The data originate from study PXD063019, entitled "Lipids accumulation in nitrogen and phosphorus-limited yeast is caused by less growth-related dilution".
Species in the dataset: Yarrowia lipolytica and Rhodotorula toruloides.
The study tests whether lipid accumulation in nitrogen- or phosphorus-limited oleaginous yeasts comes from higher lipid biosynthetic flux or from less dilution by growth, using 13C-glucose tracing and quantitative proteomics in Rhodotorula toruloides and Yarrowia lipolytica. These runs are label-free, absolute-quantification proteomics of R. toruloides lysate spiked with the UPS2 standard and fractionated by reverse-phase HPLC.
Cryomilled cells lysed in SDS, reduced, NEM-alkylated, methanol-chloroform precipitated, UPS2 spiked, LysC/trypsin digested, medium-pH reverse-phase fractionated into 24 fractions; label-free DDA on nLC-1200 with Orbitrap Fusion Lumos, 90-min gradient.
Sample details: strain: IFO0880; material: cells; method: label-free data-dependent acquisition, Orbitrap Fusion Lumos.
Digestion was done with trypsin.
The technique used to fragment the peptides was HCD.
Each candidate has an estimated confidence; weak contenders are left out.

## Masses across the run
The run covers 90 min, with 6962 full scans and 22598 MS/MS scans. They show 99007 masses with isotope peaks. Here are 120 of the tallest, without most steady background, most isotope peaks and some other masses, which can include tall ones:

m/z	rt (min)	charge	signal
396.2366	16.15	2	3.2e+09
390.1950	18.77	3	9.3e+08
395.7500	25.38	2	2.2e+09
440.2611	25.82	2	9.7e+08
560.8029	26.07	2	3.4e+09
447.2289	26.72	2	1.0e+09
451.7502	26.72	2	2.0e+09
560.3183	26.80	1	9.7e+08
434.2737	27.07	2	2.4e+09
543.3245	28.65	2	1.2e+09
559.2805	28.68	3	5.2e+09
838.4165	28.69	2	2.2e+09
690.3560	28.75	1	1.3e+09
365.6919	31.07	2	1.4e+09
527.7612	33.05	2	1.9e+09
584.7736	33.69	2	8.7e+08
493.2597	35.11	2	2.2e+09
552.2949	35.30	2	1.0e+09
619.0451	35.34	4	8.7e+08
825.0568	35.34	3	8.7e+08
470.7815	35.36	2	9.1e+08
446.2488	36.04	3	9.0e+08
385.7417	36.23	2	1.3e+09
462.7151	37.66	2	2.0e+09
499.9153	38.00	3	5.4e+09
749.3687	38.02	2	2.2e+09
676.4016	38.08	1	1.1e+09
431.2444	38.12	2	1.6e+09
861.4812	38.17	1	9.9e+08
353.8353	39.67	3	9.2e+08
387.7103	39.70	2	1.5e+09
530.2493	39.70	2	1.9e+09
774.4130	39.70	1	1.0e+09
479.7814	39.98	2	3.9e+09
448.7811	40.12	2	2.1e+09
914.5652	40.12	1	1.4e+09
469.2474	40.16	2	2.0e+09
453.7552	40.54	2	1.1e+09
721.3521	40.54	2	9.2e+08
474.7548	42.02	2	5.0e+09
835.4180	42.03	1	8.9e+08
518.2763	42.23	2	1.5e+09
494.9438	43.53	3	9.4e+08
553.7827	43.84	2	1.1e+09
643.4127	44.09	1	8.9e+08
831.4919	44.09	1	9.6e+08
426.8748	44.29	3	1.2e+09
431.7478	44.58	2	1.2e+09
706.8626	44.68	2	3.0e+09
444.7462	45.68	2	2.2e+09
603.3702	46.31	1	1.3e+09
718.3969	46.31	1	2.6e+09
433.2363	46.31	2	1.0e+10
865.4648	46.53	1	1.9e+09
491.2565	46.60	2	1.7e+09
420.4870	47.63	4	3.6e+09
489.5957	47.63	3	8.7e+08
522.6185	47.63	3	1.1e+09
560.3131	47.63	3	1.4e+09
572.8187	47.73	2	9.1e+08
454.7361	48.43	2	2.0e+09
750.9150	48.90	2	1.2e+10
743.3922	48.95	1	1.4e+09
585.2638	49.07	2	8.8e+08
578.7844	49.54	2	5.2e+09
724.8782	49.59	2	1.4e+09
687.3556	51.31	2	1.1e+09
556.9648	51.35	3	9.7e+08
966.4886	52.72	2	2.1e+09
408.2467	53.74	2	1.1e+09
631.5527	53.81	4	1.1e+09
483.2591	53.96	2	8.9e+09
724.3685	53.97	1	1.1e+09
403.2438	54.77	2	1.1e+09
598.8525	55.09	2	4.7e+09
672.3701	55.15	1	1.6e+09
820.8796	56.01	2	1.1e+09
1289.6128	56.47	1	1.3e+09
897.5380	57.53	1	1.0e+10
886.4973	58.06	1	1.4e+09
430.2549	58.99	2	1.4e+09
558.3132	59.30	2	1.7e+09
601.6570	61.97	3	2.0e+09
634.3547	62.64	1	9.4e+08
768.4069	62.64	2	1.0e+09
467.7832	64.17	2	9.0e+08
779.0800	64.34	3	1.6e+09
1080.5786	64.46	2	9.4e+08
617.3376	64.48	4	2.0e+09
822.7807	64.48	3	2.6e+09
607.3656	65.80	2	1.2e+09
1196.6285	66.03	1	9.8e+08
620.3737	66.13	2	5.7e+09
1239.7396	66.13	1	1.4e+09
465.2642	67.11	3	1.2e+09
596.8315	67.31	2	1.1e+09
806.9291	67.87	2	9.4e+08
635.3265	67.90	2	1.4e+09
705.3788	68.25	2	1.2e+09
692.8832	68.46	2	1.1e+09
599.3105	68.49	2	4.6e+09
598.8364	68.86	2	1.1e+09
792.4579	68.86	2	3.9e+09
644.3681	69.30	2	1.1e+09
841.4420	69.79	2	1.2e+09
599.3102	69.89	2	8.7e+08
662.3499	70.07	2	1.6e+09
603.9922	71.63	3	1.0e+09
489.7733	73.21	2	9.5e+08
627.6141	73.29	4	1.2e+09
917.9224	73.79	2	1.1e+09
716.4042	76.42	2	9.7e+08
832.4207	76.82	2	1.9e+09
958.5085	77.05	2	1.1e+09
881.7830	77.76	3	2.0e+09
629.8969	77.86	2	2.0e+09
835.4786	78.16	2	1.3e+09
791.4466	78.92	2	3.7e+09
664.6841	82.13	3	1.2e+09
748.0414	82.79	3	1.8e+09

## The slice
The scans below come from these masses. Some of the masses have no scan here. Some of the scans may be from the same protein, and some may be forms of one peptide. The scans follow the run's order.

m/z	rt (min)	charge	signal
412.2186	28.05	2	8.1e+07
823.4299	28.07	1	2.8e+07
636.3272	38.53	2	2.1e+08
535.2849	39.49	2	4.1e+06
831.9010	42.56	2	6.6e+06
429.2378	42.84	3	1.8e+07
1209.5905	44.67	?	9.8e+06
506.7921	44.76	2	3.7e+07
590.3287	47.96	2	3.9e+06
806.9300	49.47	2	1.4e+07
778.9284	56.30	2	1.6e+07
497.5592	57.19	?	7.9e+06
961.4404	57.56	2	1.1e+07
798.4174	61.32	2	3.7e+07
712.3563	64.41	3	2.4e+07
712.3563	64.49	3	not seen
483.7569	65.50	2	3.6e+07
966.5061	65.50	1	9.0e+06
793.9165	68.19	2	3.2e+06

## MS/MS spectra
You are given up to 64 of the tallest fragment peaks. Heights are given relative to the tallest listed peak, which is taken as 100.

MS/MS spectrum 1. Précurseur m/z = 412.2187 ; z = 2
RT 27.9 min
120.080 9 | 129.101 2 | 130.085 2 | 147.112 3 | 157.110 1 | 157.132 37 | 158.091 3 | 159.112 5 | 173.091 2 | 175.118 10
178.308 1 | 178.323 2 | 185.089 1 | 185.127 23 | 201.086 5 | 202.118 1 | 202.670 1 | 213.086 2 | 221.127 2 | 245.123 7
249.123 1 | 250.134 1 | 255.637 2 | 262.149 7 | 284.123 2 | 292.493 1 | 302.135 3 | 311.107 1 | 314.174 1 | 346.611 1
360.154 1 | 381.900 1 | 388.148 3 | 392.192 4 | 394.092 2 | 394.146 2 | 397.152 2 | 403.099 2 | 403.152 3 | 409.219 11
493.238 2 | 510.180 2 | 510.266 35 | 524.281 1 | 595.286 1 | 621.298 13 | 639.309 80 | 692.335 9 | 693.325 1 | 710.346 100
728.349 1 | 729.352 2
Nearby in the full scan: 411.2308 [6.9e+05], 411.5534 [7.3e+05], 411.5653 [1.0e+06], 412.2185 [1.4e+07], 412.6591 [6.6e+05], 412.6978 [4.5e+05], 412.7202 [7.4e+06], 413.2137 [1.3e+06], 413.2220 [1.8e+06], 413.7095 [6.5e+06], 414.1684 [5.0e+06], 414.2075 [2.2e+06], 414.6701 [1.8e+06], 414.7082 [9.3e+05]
Top hit: IAETFSR (prob. 99%)
Ion assignments: {"y1 +R": 175.12, "y2 +S": 262.15, "y3 +F": 409.22, "y4 +T": 510.27, "y4(2+)": 255.64, "y5 +E": 639.31, "y6 +A": 710.35, "b2 +IA": 185.13, "b3 +E": 314.17, "y1-H2O": 157.11, "y1-NH3": 158.09, "y2-NH3": 245.12, "y3-NH3": 392.19, "y4-NH3": 493.24, "y5-H2O": 621.30, "y6-H2O": 692.34, "y6-NH3": 693.33, "a2": 157.13, "internal AE-CO": 173.09, "internal AE": 201.09, "internal TF-CO": 221.13, "internal TF": 249.12, "internal AET-H2O": 284.12, "internal AET": 302.14, "imm F": 120.08}

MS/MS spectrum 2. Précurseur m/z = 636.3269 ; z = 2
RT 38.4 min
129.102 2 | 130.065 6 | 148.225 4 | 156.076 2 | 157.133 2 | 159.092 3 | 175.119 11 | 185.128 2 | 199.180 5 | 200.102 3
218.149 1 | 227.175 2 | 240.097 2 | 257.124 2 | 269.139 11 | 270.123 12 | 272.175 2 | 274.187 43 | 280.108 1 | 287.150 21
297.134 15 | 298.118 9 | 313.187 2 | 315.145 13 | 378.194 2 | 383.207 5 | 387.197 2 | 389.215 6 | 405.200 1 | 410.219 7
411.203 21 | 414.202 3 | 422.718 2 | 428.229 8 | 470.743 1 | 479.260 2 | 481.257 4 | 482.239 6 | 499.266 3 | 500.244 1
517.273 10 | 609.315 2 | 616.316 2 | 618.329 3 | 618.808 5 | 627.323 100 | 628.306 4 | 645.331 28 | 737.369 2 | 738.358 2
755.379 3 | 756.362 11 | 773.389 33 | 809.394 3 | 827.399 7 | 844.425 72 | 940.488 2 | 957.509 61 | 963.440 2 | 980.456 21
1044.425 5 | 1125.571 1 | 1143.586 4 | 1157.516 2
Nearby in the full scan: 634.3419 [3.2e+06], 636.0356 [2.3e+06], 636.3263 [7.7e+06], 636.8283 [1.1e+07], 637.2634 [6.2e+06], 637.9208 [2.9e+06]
Top hit: QWLAQQQDVR (prob. 99%)
Ion assignments: {"y1 +R": 175.12, "y2 +V": 274.19, "y3 +D": 389.22, "y4 +Q": 517.27, "y5 +Q": 645.33, "y6 +Q": 773.39, "y6(2+)": 387.20, "y7 +A": 844.43, "y7(2+)": 422.72, "y8 +L": 957.51, "y8(2+)": 479.26, "y9 +W": 1143.59, "b2 +QW": 315.15, "b3 +L": 428.23, "b4 +A": 499.27, "b5 +Q": 627.32, "b6 +Q": 755.38, "y4-NH3": 500.24, "y5-NH3": 628.31, "y6-NH3": 756.36, "y6-H2O(2+)": 378.19, "y7-NH3": 827.40, "y7-NH3(2+)": 414.20, "y8-NH3": 940.49, "y8-NH3(2+)": 470.74, "y9-H2O": 1125.57, "b2-H2O": 297.13, "b2-NH3": 298.12, "b3-H2O": 410.22, "b3-NH3": 411.20, "b4-H2O": 481.26, "b4-NH3": 482.24, "b5-H2O": 609.32, "b6-H2O": 737.37, "b6-NH3": 738.36, "b8-H2O": 980.46, "a2": 287.15, "internal LA-CO": 157.13, "internal LA": 185.13, "internal AQ": 200.10, "internal QQ": 257.12, "internal LAQ": 313.19, "imm W": 159.09}

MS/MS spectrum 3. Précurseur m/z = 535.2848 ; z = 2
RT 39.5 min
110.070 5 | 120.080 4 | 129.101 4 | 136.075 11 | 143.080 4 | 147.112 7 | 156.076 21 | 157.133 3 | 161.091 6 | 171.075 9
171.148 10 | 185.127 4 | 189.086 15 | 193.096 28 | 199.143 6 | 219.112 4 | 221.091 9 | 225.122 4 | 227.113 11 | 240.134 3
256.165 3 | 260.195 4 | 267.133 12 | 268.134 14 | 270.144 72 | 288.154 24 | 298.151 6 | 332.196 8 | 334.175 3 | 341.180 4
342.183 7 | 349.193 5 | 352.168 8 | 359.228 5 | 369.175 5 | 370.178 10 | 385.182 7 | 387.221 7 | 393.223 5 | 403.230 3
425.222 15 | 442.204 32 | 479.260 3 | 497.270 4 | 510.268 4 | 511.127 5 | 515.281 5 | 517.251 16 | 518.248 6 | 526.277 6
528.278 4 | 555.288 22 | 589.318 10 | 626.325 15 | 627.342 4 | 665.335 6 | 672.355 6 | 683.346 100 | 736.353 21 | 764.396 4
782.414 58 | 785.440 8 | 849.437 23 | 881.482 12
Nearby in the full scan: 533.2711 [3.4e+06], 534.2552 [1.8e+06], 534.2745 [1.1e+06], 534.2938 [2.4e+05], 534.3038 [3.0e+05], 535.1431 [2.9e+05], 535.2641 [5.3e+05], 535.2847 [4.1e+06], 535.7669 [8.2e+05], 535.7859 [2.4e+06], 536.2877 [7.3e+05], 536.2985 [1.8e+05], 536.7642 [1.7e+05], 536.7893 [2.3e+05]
Top hit: STVVGAIGSAAH (prob. 99%)
Ion assignments: {"y1 +H": 156.08, "y2 +A": 227.11, "y3 +A": 298.15, "y4 +S": 385.18, "y5 +G": 442.20, "y6 +I": 555.29, "y7 +A": 626.33, "y8 +G": 683.35, "y9 +V": 782.41, "y10 +V": 881.48, "b2 +ST": 189.09, "b3 +V": 288.15, "b4 +V": 387.22, "b6 +GA": 515.28, "y8-H2O": 665.34, "y9-H2O": 764.40, "b2-H2O": 171.08, "b3-H2O": 270.14, "b6-H2O": 497.27, "a2": 161.09, "a4": 359.23, "parent-H2O(2+)": 526.28, "internal AA": 143.08, "internal AI-CO": 157.13, "internal VV-CO": 171.15, "internal AI": 185.13, "internal VV": 199.14, "internal VVG": 256.17, "imm H": 110.07}

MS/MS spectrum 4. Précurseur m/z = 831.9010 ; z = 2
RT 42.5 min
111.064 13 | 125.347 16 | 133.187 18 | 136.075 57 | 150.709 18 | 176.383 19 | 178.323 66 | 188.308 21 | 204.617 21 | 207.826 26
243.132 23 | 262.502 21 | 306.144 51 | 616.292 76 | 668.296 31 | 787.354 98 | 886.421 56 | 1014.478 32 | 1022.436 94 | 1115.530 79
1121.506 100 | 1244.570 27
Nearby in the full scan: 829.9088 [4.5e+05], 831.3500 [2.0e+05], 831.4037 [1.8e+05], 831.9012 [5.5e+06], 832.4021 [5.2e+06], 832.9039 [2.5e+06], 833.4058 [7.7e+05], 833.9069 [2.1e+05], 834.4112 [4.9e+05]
Top hit: AAYLETQVGNPEGADK (prob. 90%)
Ion assignments: {"y6": 616.29, "y8 +GN": 787.35, "y9 +V": 886.42, "y10 +Q": 1014.48, "y11 +T": 1115.53, "y12 +E": 1244.57, "b3 +AAY": 306.14, "internal LE": 243.13, "imm Y": 136.08}

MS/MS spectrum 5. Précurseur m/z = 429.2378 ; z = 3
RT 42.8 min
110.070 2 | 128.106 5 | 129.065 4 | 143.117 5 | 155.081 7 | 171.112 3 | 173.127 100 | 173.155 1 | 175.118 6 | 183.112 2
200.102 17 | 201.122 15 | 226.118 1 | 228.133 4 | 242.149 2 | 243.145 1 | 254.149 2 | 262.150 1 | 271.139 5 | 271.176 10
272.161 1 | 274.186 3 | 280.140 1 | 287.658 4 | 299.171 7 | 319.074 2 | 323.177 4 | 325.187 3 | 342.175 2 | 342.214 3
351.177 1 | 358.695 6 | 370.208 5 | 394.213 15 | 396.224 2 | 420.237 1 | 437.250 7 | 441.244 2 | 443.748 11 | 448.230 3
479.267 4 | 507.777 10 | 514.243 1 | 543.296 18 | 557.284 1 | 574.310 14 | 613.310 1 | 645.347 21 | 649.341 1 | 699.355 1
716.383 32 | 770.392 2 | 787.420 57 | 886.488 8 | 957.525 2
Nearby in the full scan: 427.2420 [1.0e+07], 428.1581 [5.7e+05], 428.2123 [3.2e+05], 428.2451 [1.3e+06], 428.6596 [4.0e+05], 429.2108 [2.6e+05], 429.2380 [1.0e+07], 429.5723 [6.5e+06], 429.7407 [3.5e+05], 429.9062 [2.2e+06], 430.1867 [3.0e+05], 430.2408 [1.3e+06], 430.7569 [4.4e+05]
Top hit: SIAGAVAAAHYVR (prob. 99%)
Ion assignments: {"y1 +R": 175.12, "y2 +V": 274.19, "y3 +Y": 437.25, "y4 +H": 574.31, "y4(2+)": 287.66, "y5 +A": 645.35, "y5(2+)": 323.18, "y6 +A": 716.38, "y6(2+)": 358.70, "y7 +A": 787.42, "y7(2+)": 394.21, "y8 +V": 886.49, "y8(2+)": 443.75, "y9 +A": 957.53, "y9(2+)": 479.27, "y10(2+) +G": 507.78, "y11(2+) +A": 543.30, "b2 +SI": 201.12, "b3 +A": 272.16, "y4-NH3": 557.28, "y6-NH3": 699.36, "y7-NH3": 770.39, "b2-H2O": 183.11, "b3-H2O": 254.15, "a2": 173.13, "internal AG": 129.07, "internal AV-CO": 143.12, "internal AV": 171.11, "internal AGA": 200.10, "internal GAV": 228.13, "internal IAG": 242.15, "internal AAH": 280.14, "internal AGAV": 299.17, "internal AAAH": 351.18, "imm H": 110.07}

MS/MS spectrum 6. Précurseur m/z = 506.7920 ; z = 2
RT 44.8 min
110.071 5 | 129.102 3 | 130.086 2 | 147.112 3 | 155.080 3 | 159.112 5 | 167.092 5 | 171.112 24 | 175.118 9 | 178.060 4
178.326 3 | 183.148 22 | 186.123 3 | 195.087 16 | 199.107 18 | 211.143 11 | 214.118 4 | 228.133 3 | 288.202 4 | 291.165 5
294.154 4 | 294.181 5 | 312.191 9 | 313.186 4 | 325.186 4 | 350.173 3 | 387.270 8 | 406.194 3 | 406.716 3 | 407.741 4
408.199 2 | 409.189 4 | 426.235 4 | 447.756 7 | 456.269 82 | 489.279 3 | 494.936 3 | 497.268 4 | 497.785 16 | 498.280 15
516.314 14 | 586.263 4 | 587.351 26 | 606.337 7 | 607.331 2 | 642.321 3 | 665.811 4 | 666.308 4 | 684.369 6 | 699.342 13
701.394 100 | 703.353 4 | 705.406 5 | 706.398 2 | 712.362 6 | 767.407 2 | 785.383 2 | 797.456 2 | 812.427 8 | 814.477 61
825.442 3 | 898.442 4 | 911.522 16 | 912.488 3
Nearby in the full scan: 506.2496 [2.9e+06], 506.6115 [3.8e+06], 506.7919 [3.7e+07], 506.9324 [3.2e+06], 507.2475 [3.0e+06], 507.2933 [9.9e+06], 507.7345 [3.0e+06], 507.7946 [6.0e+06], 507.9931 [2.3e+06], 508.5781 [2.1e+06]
Top hit: TPINAEVLR (prob. 99%)
Ion assignments: {"y1 +R": 175.12, "y2 +L": 288.20, "y3 +V": 387.27, "y4 +E": 516.31, "y5 +A": 587.35, "y5(2+)": 294.18, "y6 +N": 701.39, "y7 +I": 814.48, "y7(2+)": 407.74, "y8 +P": 911.52, "y8(2+)": 456.27, "b2 +TP": 199.11, "b3 +I": 312.19, "b4 +N": 426.24, "b5 +A": 497.27, "y6-NH3": 684.37, "y7-NH3": 797.46, "y8-NH3(2+)": 447.76, "a2": 171.11, "parent-H2O(2+)": 497.79, "parent-NH3(2+)": 498.28, "internal PI-CO": 183.15, "internal PI": 211.14, "internal IN": 228.13, "internal PIN": 325.19}
Probably co-isolated: GHVNVVVIGHVDSGK, charge 3, m/z 506.28; its peaks: y1 147.11, b2 195.09, y3 291.17, b3 294.15, y4 406.19, b4 408.20, b6 606.34, y6 642.32, y7 699.34, b7 705.41, y8 812.43

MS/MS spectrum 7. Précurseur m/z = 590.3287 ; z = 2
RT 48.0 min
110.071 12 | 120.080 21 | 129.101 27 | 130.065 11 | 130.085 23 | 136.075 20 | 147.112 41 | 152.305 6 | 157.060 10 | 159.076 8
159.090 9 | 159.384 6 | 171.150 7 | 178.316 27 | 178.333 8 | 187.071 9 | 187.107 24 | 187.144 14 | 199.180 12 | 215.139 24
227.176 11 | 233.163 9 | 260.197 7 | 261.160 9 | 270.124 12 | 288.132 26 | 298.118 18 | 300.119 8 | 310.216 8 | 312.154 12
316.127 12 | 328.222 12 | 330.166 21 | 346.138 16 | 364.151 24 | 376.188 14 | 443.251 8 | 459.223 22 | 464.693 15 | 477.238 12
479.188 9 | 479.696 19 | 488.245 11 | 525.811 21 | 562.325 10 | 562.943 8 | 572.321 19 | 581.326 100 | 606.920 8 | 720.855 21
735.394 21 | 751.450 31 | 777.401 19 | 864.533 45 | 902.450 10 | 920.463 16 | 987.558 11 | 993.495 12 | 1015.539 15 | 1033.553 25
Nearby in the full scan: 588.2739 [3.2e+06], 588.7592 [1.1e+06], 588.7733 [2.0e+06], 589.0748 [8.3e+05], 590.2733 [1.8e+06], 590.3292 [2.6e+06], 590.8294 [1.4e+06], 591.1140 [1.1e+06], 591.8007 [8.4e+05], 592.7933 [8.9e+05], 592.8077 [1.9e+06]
Top hit: EWLYRATLK (prob. 85%) / something unlisted (prob. 15%)
Ion assignments: {"y1 +K": 147.11, "y2 +L": 260.20, "y6": 751.45, "y7 +L": 864.53, "y8(2+) +W": 525.81, "b2 +EW": 316.13, "b7": 920.46, "b8 +L": 1033.55, "y1-H2O": 129.10, "y1-NH3": 130.09, "b2-H2O": 298.12, "b7-H2O": 902.45, "b8-H2O": 1015.54, "a2": 288.13, "parent-H2O(2+)": 581.33, "internal TL-CO": 187.14, "internal TL": 215.14, "imm Y": 136.08, "imm W": 159.09}

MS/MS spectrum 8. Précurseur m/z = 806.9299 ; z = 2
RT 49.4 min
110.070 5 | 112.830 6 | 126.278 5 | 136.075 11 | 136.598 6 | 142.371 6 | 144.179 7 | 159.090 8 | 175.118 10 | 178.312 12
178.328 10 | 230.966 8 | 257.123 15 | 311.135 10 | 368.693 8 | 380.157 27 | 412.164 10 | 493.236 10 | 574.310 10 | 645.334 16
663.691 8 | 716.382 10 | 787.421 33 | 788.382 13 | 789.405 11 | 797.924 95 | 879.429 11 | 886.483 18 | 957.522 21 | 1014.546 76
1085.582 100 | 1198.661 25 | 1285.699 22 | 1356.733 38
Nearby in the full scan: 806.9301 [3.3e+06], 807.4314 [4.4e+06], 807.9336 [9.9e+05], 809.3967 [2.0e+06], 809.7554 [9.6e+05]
Against scan 5, the neutral mass is about 327.15 Da heavier. Shared peaks include that scan's y1, y4, y6, y7, y8 and y9.
Top hit: QQASIAGAVAAAHYVR (prob. 99%)
Ion assignments: {"y1 +R": 175.12, "y4 +HYV": 574.31, "y6 +AA": 716.38, "y7 +A": 787.42, "y8 +V": 886.48, "y9 +A": 957.52, "y10 +G": 1014.55, "y11 +A": 1085.58, "y12 +I": 1198.66, "y13 +S": 1285.70, "y14 +A": 1356.73, "b2 +QQ": 257.12, "b3-NH3": 311.14, "parent-H2O(2+)": 797.92, "imm H": 110.07, "imm Y": 136.08}

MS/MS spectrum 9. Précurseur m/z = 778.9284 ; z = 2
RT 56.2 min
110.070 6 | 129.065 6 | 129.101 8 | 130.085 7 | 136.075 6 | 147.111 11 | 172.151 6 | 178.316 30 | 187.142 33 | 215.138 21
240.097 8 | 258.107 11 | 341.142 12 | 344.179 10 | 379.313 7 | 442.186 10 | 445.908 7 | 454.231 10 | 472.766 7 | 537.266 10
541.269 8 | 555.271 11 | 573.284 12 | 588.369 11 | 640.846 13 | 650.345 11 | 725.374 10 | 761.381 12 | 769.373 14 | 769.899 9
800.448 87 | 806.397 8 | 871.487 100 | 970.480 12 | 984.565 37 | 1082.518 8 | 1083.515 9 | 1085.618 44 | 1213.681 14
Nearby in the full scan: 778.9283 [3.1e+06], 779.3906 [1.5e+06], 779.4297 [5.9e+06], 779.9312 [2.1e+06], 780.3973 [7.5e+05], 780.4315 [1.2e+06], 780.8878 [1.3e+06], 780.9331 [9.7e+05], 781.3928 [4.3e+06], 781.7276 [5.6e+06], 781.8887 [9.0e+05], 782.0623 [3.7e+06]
Top hit: TLEQTIAPDTQVIK (prob. 99%)
Ion assignments: {"y1 +K": 147.11, "y5": 588.37, "y7 +PD": 800.45, "y8 +A": 871.49, "y9 +I": 984.57, "y10 +T": 1085.62, "y11 +Q": 1213.68, "b2 +TL": 215.14, "b3 +E": 344.18, "b5 +QT": 573.28, "y1-H2O": 129.10, "y1-NH3": 130.09, "b4-H2O": 454.23, "b5-H2O": 555.27, "a2": 187.14, "internal EQ-H2O": 240.10, "internal EQ": 258.11}

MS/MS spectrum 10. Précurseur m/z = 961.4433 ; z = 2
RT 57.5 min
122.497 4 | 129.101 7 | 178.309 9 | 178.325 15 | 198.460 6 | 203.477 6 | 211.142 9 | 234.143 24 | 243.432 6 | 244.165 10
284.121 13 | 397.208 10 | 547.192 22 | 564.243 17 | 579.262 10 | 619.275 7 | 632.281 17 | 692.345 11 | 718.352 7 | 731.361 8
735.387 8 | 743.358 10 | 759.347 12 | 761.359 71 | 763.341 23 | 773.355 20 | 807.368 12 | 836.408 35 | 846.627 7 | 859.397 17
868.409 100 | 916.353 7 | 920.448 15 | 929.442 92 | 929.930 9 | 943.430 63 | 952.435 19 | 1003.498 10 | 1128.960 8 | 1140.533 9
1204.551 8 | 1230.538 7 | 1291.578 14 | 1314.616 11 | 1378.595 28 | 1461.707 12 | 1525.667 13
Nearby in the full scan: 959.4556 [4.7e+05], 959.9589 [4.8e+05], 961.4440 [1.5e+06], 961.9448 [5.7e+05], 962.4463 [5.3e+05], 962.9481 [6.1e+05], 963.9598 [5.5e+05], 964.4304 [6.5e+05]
Top hit: GEPLFSSHM[Oxidation]LDLSEESK (prob. 99%)
Ion assignments: {"y2 +SK": 234.14, "y5 +SEE": 579.26, "y6 +L": 692.35, "y7 +D": 807.37, "y8 +L": 920.45, "y10 +HM[Oxidation]": 1204.55, "y11 +S": 1291.58, "y12 +S": 1378.60, "y13 +F": 1525.67, "y13(2+)": 763.34, "y15(2+) +PL": 868.41, "b3 +GEP": 284.12, "b4 +L": 397.21, "b7 +FSS": 718.35, "b11": 1230.54, "y1-H2O": 129.10, "y12-CH4SO": 1314.62, "y15-CH4SO(2+)": 836.41, "y15-H2O(2+)": 859.40, "parent-CH4SO(2+)": 929.44, "parent-H2O(2+)": 952.44}

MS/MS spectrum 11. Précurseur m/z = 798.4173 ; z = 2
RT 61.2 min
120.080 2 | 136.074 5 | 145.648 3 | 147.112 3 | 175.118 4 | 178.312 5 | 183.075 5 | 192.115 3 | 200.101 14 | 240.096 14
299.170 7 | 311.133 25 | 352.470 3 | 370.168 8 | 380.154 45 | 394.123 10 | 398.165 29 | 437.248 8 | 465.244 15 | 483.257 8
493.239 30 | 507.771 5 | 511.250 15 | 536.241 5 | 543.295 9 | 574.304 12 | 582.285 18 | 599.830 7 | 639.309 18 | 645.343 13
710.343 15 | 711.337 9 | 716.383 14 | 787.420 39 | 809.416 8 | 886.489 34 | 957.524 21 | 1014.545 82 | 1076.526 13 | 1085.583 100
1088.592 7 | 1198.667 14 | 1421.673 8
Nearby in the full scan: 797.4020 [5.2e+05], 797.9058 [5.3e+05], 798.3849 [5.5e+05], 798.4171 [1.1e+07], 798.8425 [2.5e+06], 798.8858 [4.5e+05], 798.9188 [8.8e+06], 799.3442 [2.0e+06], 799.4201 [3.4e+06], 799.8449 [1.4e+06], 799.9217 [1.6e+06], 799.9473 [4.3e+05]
Compared with scan 8, the neutral mass is about 17.03 Da lighter. Shared peaks include scan 8's y4, y6, y7, y8, y9, y10, y11 and y12. Shifted by that mass: scan 8's b2 to 240.10.
Top hit: [Gln->pyro-Glu]-QQASIAGAVAAAHYVR (prob. 99%)
Ion assignments: {"y1 +R": 175.12, "y3 +YV": 437.25, "y4 +H": 574.30, "y5 +A": 645.34, "y6 +A": 716.38, "y7 +A": 787.42, "y8 +V": 886.49, "y9 +A": 957.52, "y10 +G": 1014.55, "y10(2+)": 507.77, "y11 +A": 1085.58, "y11(2+)": 543.30, "y12 +I": 1198.67, "y12(2+)": 599.83, "b2 +[Gln->pyro-Glu]-QQ": 240.10, "b3 +A": 311.13, "b4 +S": 398.17, "b5 +I": 511.25, "b6 +A": 582.29, "b7 +G": 639.31, "b8 +A": 710.34, "b9 +V": 809.42, "b4-H2O": 380.15, "b5-H2O": 493.24, "a4": 370.17, "a5": 483.26, "internal QA": 200.10, "internal AGAV": 299.17, "imm Y": 136.07}

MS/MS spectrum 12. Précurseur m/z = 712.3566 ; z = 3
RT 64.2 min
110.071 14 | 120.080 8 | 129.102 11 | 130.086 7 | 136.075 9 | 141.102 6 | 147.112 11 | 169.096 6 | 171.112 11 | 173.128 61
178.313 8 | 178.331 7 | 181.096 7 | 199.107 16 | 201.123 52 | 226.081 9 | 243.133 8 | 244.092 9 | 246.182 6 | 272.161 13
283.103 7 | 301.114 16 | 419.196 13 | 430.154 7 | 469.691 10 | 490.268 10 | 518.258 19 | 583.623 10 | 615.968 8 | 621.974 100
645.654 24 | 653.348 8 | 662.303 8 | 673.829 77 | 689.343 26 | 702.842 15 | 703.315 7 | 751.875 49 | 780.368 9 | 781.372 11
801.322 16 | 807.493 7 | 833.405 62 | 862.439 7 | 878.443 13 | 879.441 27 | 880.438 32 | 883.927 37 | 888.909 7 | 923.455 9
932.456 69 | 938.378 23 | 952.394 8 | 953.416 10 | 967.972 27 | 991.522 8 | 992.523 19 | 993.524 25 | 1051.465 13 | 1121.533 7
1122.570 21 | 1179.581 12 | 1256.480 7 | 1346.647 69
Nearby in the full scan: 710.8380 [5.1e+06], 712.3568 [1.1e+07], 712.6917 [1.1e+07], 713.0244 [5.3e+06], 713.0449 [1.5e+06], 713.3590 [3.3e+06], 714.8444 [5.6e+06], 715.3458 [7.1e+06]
Top hit: SIAPTYGVPVVLHSDH[Oxidation]C[Nethylmaleimide]AK (prob. 65%) / something unlisted (prob. 35%)
Ion assignments: {"y1 +K": 147.11, "y6": 801.32, "y7 +H": 938.38, "y7(2+)": 469.69, "y8 +L": 1051.47, "y11 +PVV": 1346.65, "y11(2+)": 673.83, "y13(2+) +GV": 751.88, "y14(2+) +Y": 833.41, "y15(2+) +T": 883.93, "y16(2+) +P": 932.46, "y16(3+)": 621.97, "y17(2+) +A": 967.97, "y17(3+)": 645.65, "b2 +SI": 201.12, "b3 +A": 272.16, "y1-H2O": 129.10, "y1-NH3": 130.09, "y16-H2O(2+)": 923.46, "a2": 173.13, "internal AP-CO": 141.10, "internal AP": 169.10, "internal PT-CO": 171.11, "internal PT-H2O": 181.10, "internal PT": 199.11, "internal PTYGV": 518.26, "imm H": 110.07, "imm Y": 136.08}

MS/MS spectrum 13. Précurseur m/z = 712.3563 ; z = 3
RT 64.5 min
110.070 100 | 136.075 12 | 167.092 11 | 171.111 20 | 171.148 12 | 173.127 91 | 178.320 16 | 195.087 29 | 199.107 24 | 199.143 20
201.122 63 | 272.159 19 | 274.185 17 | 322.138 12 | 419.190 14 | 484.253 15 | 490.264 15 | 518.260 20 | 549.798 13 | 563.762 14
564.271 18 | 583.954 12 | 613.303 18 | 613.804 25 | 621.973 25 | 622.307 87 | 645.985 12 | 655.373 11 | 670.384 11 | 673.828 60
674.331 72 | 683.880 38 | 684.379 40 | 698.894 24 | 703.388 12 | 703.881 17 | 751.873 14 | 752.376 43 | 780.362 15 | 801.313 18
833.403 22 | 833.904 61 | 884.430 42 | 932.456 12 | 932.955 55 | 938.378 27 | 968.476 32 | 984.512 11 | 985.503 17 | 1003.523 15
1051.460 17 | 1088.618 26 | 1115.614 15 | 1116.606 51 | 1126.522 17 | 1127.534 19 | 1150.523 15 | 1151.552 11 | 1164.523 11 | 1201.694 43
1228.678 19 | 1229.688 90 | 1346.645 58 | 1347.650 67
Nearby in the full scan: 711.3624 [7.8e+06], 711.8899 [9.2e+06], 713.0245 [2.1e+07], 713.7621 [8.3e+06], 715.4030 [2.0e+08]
Top hit: SIAPTYGVPVVLHSDH[Oxidation]C[Nethylmaleimide]AK (prob. 60%) / something unlisted (prob. 40%)
Ion assignments: {"y6": 801.31, "y7 +H": 938.38, "y8 +L": 1051.46, "y9 +V": 1150.52, "y11 +PV": 1346.65, "y11(2+)": 673.83, "y13(2+) +GV": 751.87, "y14(2+) +Y": 833.40, "y16(2+) +PT": 932.46, "y16(3+)": 621.97, "b2 +SI": 201.12, "b3 +A": 272.16, "a2": 173.13, "internal TYG": 322.14, "internal PTYG": 419.19, "internal PTYGV": 518.26, "imm H": 110.07, "imm Y": 136.08, "y11(2+)+i": 674.33, "y11+i": 1347.65}

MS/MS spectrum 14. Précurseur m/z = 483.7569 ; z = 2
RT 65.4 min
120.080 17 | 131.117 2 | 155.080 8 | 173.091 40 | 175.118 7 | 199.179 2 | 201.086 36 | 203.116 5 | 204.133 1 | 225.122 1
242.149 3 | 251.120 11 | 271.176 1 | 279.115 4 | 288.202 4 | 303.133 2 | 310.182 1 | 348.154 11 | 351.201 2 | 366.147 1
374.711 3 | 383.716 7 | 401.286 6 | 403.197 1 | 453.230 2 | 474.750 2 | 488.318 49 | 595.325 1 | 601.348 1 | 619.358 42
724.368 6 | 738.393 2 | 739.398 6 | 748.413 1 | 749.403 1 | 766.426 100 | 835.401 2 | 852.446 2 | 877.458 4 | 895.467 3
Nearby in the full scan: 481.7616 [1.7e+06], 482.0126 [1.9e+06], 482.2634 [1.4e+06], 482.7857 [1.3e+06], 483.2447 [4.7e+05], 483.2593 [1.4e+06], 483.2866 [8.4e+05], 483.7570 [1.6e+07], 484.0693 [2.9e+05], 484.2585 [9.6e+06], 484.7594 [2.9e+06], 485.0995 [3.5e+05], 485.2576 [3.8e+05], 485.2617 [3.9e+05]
Top hit: AEFMSLIR (prob. 99%)
Ion assignments: {"y1 +R": 175.12, "y2 +I": 288.20, "y3 +L": 401.29, "y4 +S": 488.32, "y5 +M": 619.36, "y5(2+)": 310.18, "y6 +F": 766.43, "y6(2+)": 383.72, "y7 +E": 895.47, "b2 +AE": 201.09, "b3 +F": 348.15, "y2-NH3": 271.18, "y5-H2O": 601.35, "y6-H2O": 748.41, "y6-NH3": 749.40, "y6-H2O(2+)": 374.71, "y7-H2O": 877.46, "a2": 173.09, "parent-H2O(2+)": 474.75, "internal FM-CO": 251.12, "internal FM": 279.12, "internal FMS": 366.15, "imm F": 120.08}

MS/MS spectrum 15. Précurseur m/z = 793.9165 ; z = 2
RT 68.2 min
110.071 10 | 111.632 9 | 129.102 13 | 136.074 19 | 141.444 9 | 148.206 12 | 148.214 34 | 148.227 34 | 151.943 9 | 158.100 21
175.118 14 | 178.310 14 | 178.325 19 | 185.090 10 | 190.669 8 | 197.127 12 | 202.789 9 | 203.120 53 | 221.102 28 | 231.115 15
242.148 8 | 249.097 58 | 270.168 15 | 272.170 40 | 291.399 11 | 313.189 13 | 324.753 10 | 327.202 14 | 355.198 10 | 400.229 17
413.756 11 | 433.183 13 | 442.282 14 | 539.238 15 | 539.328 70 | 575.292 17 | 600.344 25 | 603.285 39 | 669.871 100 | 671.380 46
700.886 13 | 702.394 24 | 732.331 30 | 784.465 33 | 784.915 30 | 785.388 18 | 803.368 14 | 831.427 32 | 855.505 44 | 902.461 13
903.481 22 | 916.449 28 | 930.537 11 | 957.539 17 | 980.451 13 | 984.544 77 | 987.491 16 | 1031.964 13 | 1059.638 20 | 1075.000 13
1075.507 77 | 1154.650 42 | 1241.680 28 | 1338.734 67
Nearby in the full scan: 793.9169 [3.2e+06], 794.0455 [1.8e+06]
Top hit: [Gln->pyro-Glu]-QHPSGIEALASLQPR (prob. 99%)
Ion assignments: {"y1 +R": 175.12, "y2 +P": 272.17, "y3 +Q": 400.23, "y5 +SL": 600.34, "y6 +A": 671.38, "y7 +L": 784.47, "y8 +A": 855.51, "y9 +E": 984.54, "y11 +GI": 1154.65, "y12 +S": 1241.68, "y13 +P": 1338.73, "y13(2+)": 669.87, "b2 +[Gln->pyro-Glu]-QH": 249.10, "b4 +PS": 433.18, "b6 +GI": 603.29, "b7 +E": 732.33, "b8 +A": 803.37, "b9 +L": 916.45, "b10 +A": 987.49, "a2": 221.10, "a6": 575.29, "parent-H2O(2+)": 784.92, "internal PS": 185.09, "internal LQ": 242.15, "internal PSGI": 355.20, "imm H": 110.07}

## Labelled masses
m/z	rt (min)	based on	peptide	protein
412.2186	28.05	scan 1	IAETFSR	GTP cyclohydrolase 1 (A0A061AUS6)
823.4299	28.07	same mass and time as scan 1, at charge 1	IAETFSR	GTP cyclohydrolase 1 (A0A061AUS6)
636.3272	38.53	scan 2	QWLAQQQDVR	RHTO0S04e09758g1_1 (A0A061AQ89)
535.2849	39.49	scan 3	STVVGAIGSAAH	RHTO0S04e09758g1_1 (A0A061AQ89)
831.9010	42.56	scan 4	AAYLETQVGNPEGADK	fructose-bisphosphate aldolase (A0A0K3CGG0)
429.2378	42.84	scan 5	SIAGAVAAAHYVR	fructose-bisphosphate aldolase (A0A0K3CGG0)
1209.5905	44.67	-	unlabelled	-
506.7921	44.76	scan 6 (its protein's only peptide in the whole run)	TPINAEVLR	Xylanolytic transcriptional activator regulatory domain-containing protein (A0A2T0A708) (rests on one peptide)
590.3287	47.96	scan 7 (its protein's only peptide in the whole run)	EWLYRATLK	BY PROTMAP: gi|472581997|gb|EMS19705.1| protein of cation efflux protein family, iron transporter [Rhodosporidium toruloides NP11] gi|647395046|emb|CDR36282.1| RHTO0S01e18228g1_1 [Rhodosporidium to... (A0A0K3C8L3) (rests on one peptide)
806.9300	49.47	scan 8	QQASIAGAVAAAHYVR	fructose-bisphosphate aldolase (A0A0K3CGG0)
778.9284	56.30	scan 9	TLEQTIAPDTQVIK	RHTO0S04e09758g1_1 (A0A061AQ89)
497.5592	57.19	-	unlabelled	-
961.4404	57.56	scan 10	GEPLFSSHM[Oxidation]LDLSEESK	fructose-bisphosphate aldolase (A0A0K3CGG0)
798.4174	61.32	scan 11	[Gln->pyro-Glu]-QQASIAGAVAAAHYVR	fructose-bisphosphate aldolase (A0A0K3CGG0)
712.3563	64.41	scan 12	SIAPTYGVPVVLHSDH[Oxidation]C[Nethylmaleimide]AK (uncertain)	fructose-bisphosphate aldolase (A0A0K3CGG0), if the peptide is right
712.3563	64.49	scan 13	SIAPTYGVPVVLHSDH[Oxidation]C[Nethylmaleimide]AK (uncertain)	fructose-bisphosphate aldolase (A0A0K3CGG0), if the peptide is right
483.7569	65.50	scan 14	AEFMSLIR	GTP cyclohydrolase 1 (A0A061AUS6)
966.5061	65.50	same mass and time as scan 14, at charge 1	AEFMSLIR	GTP cyclohydrolase 1 (A0A061AUS6)
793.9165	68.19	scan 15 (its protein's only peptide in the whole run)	[Gln->pyro-Glu]-QHPSGIEALASLQPR	Zinc finger, C2H2-type domain containing protein, transcription factor (A0A511KKR7) (rests on one peptide)

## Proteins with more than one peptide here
- Scans 1 and 14: 2 peptides of GTP cyclohydrolase 1 (RHTO0S_05e09054g, A0A061AUS6). These scans cover residues 239-245 and 310-317 of its 321 residues.
- Scans 2, 3 and 9: 3 peptides of RHTO0S04e09758g1_1 (RHTO0S_04e09758g, A0A061AQ89). These scans cover residues 13-26, 77-86 and 495-506 of its 1096 residues.
- Scans 4, 5, 8, 10 and 11: 4 peptides of fructose-bisphosphate aldolase (FGENESH: predicted gene_7.294, A0A0K3CGG0). These scans cover residues 425-440, 480-496 and 654-669 of its 705 residues. Scans 12 and 13 may belong here too.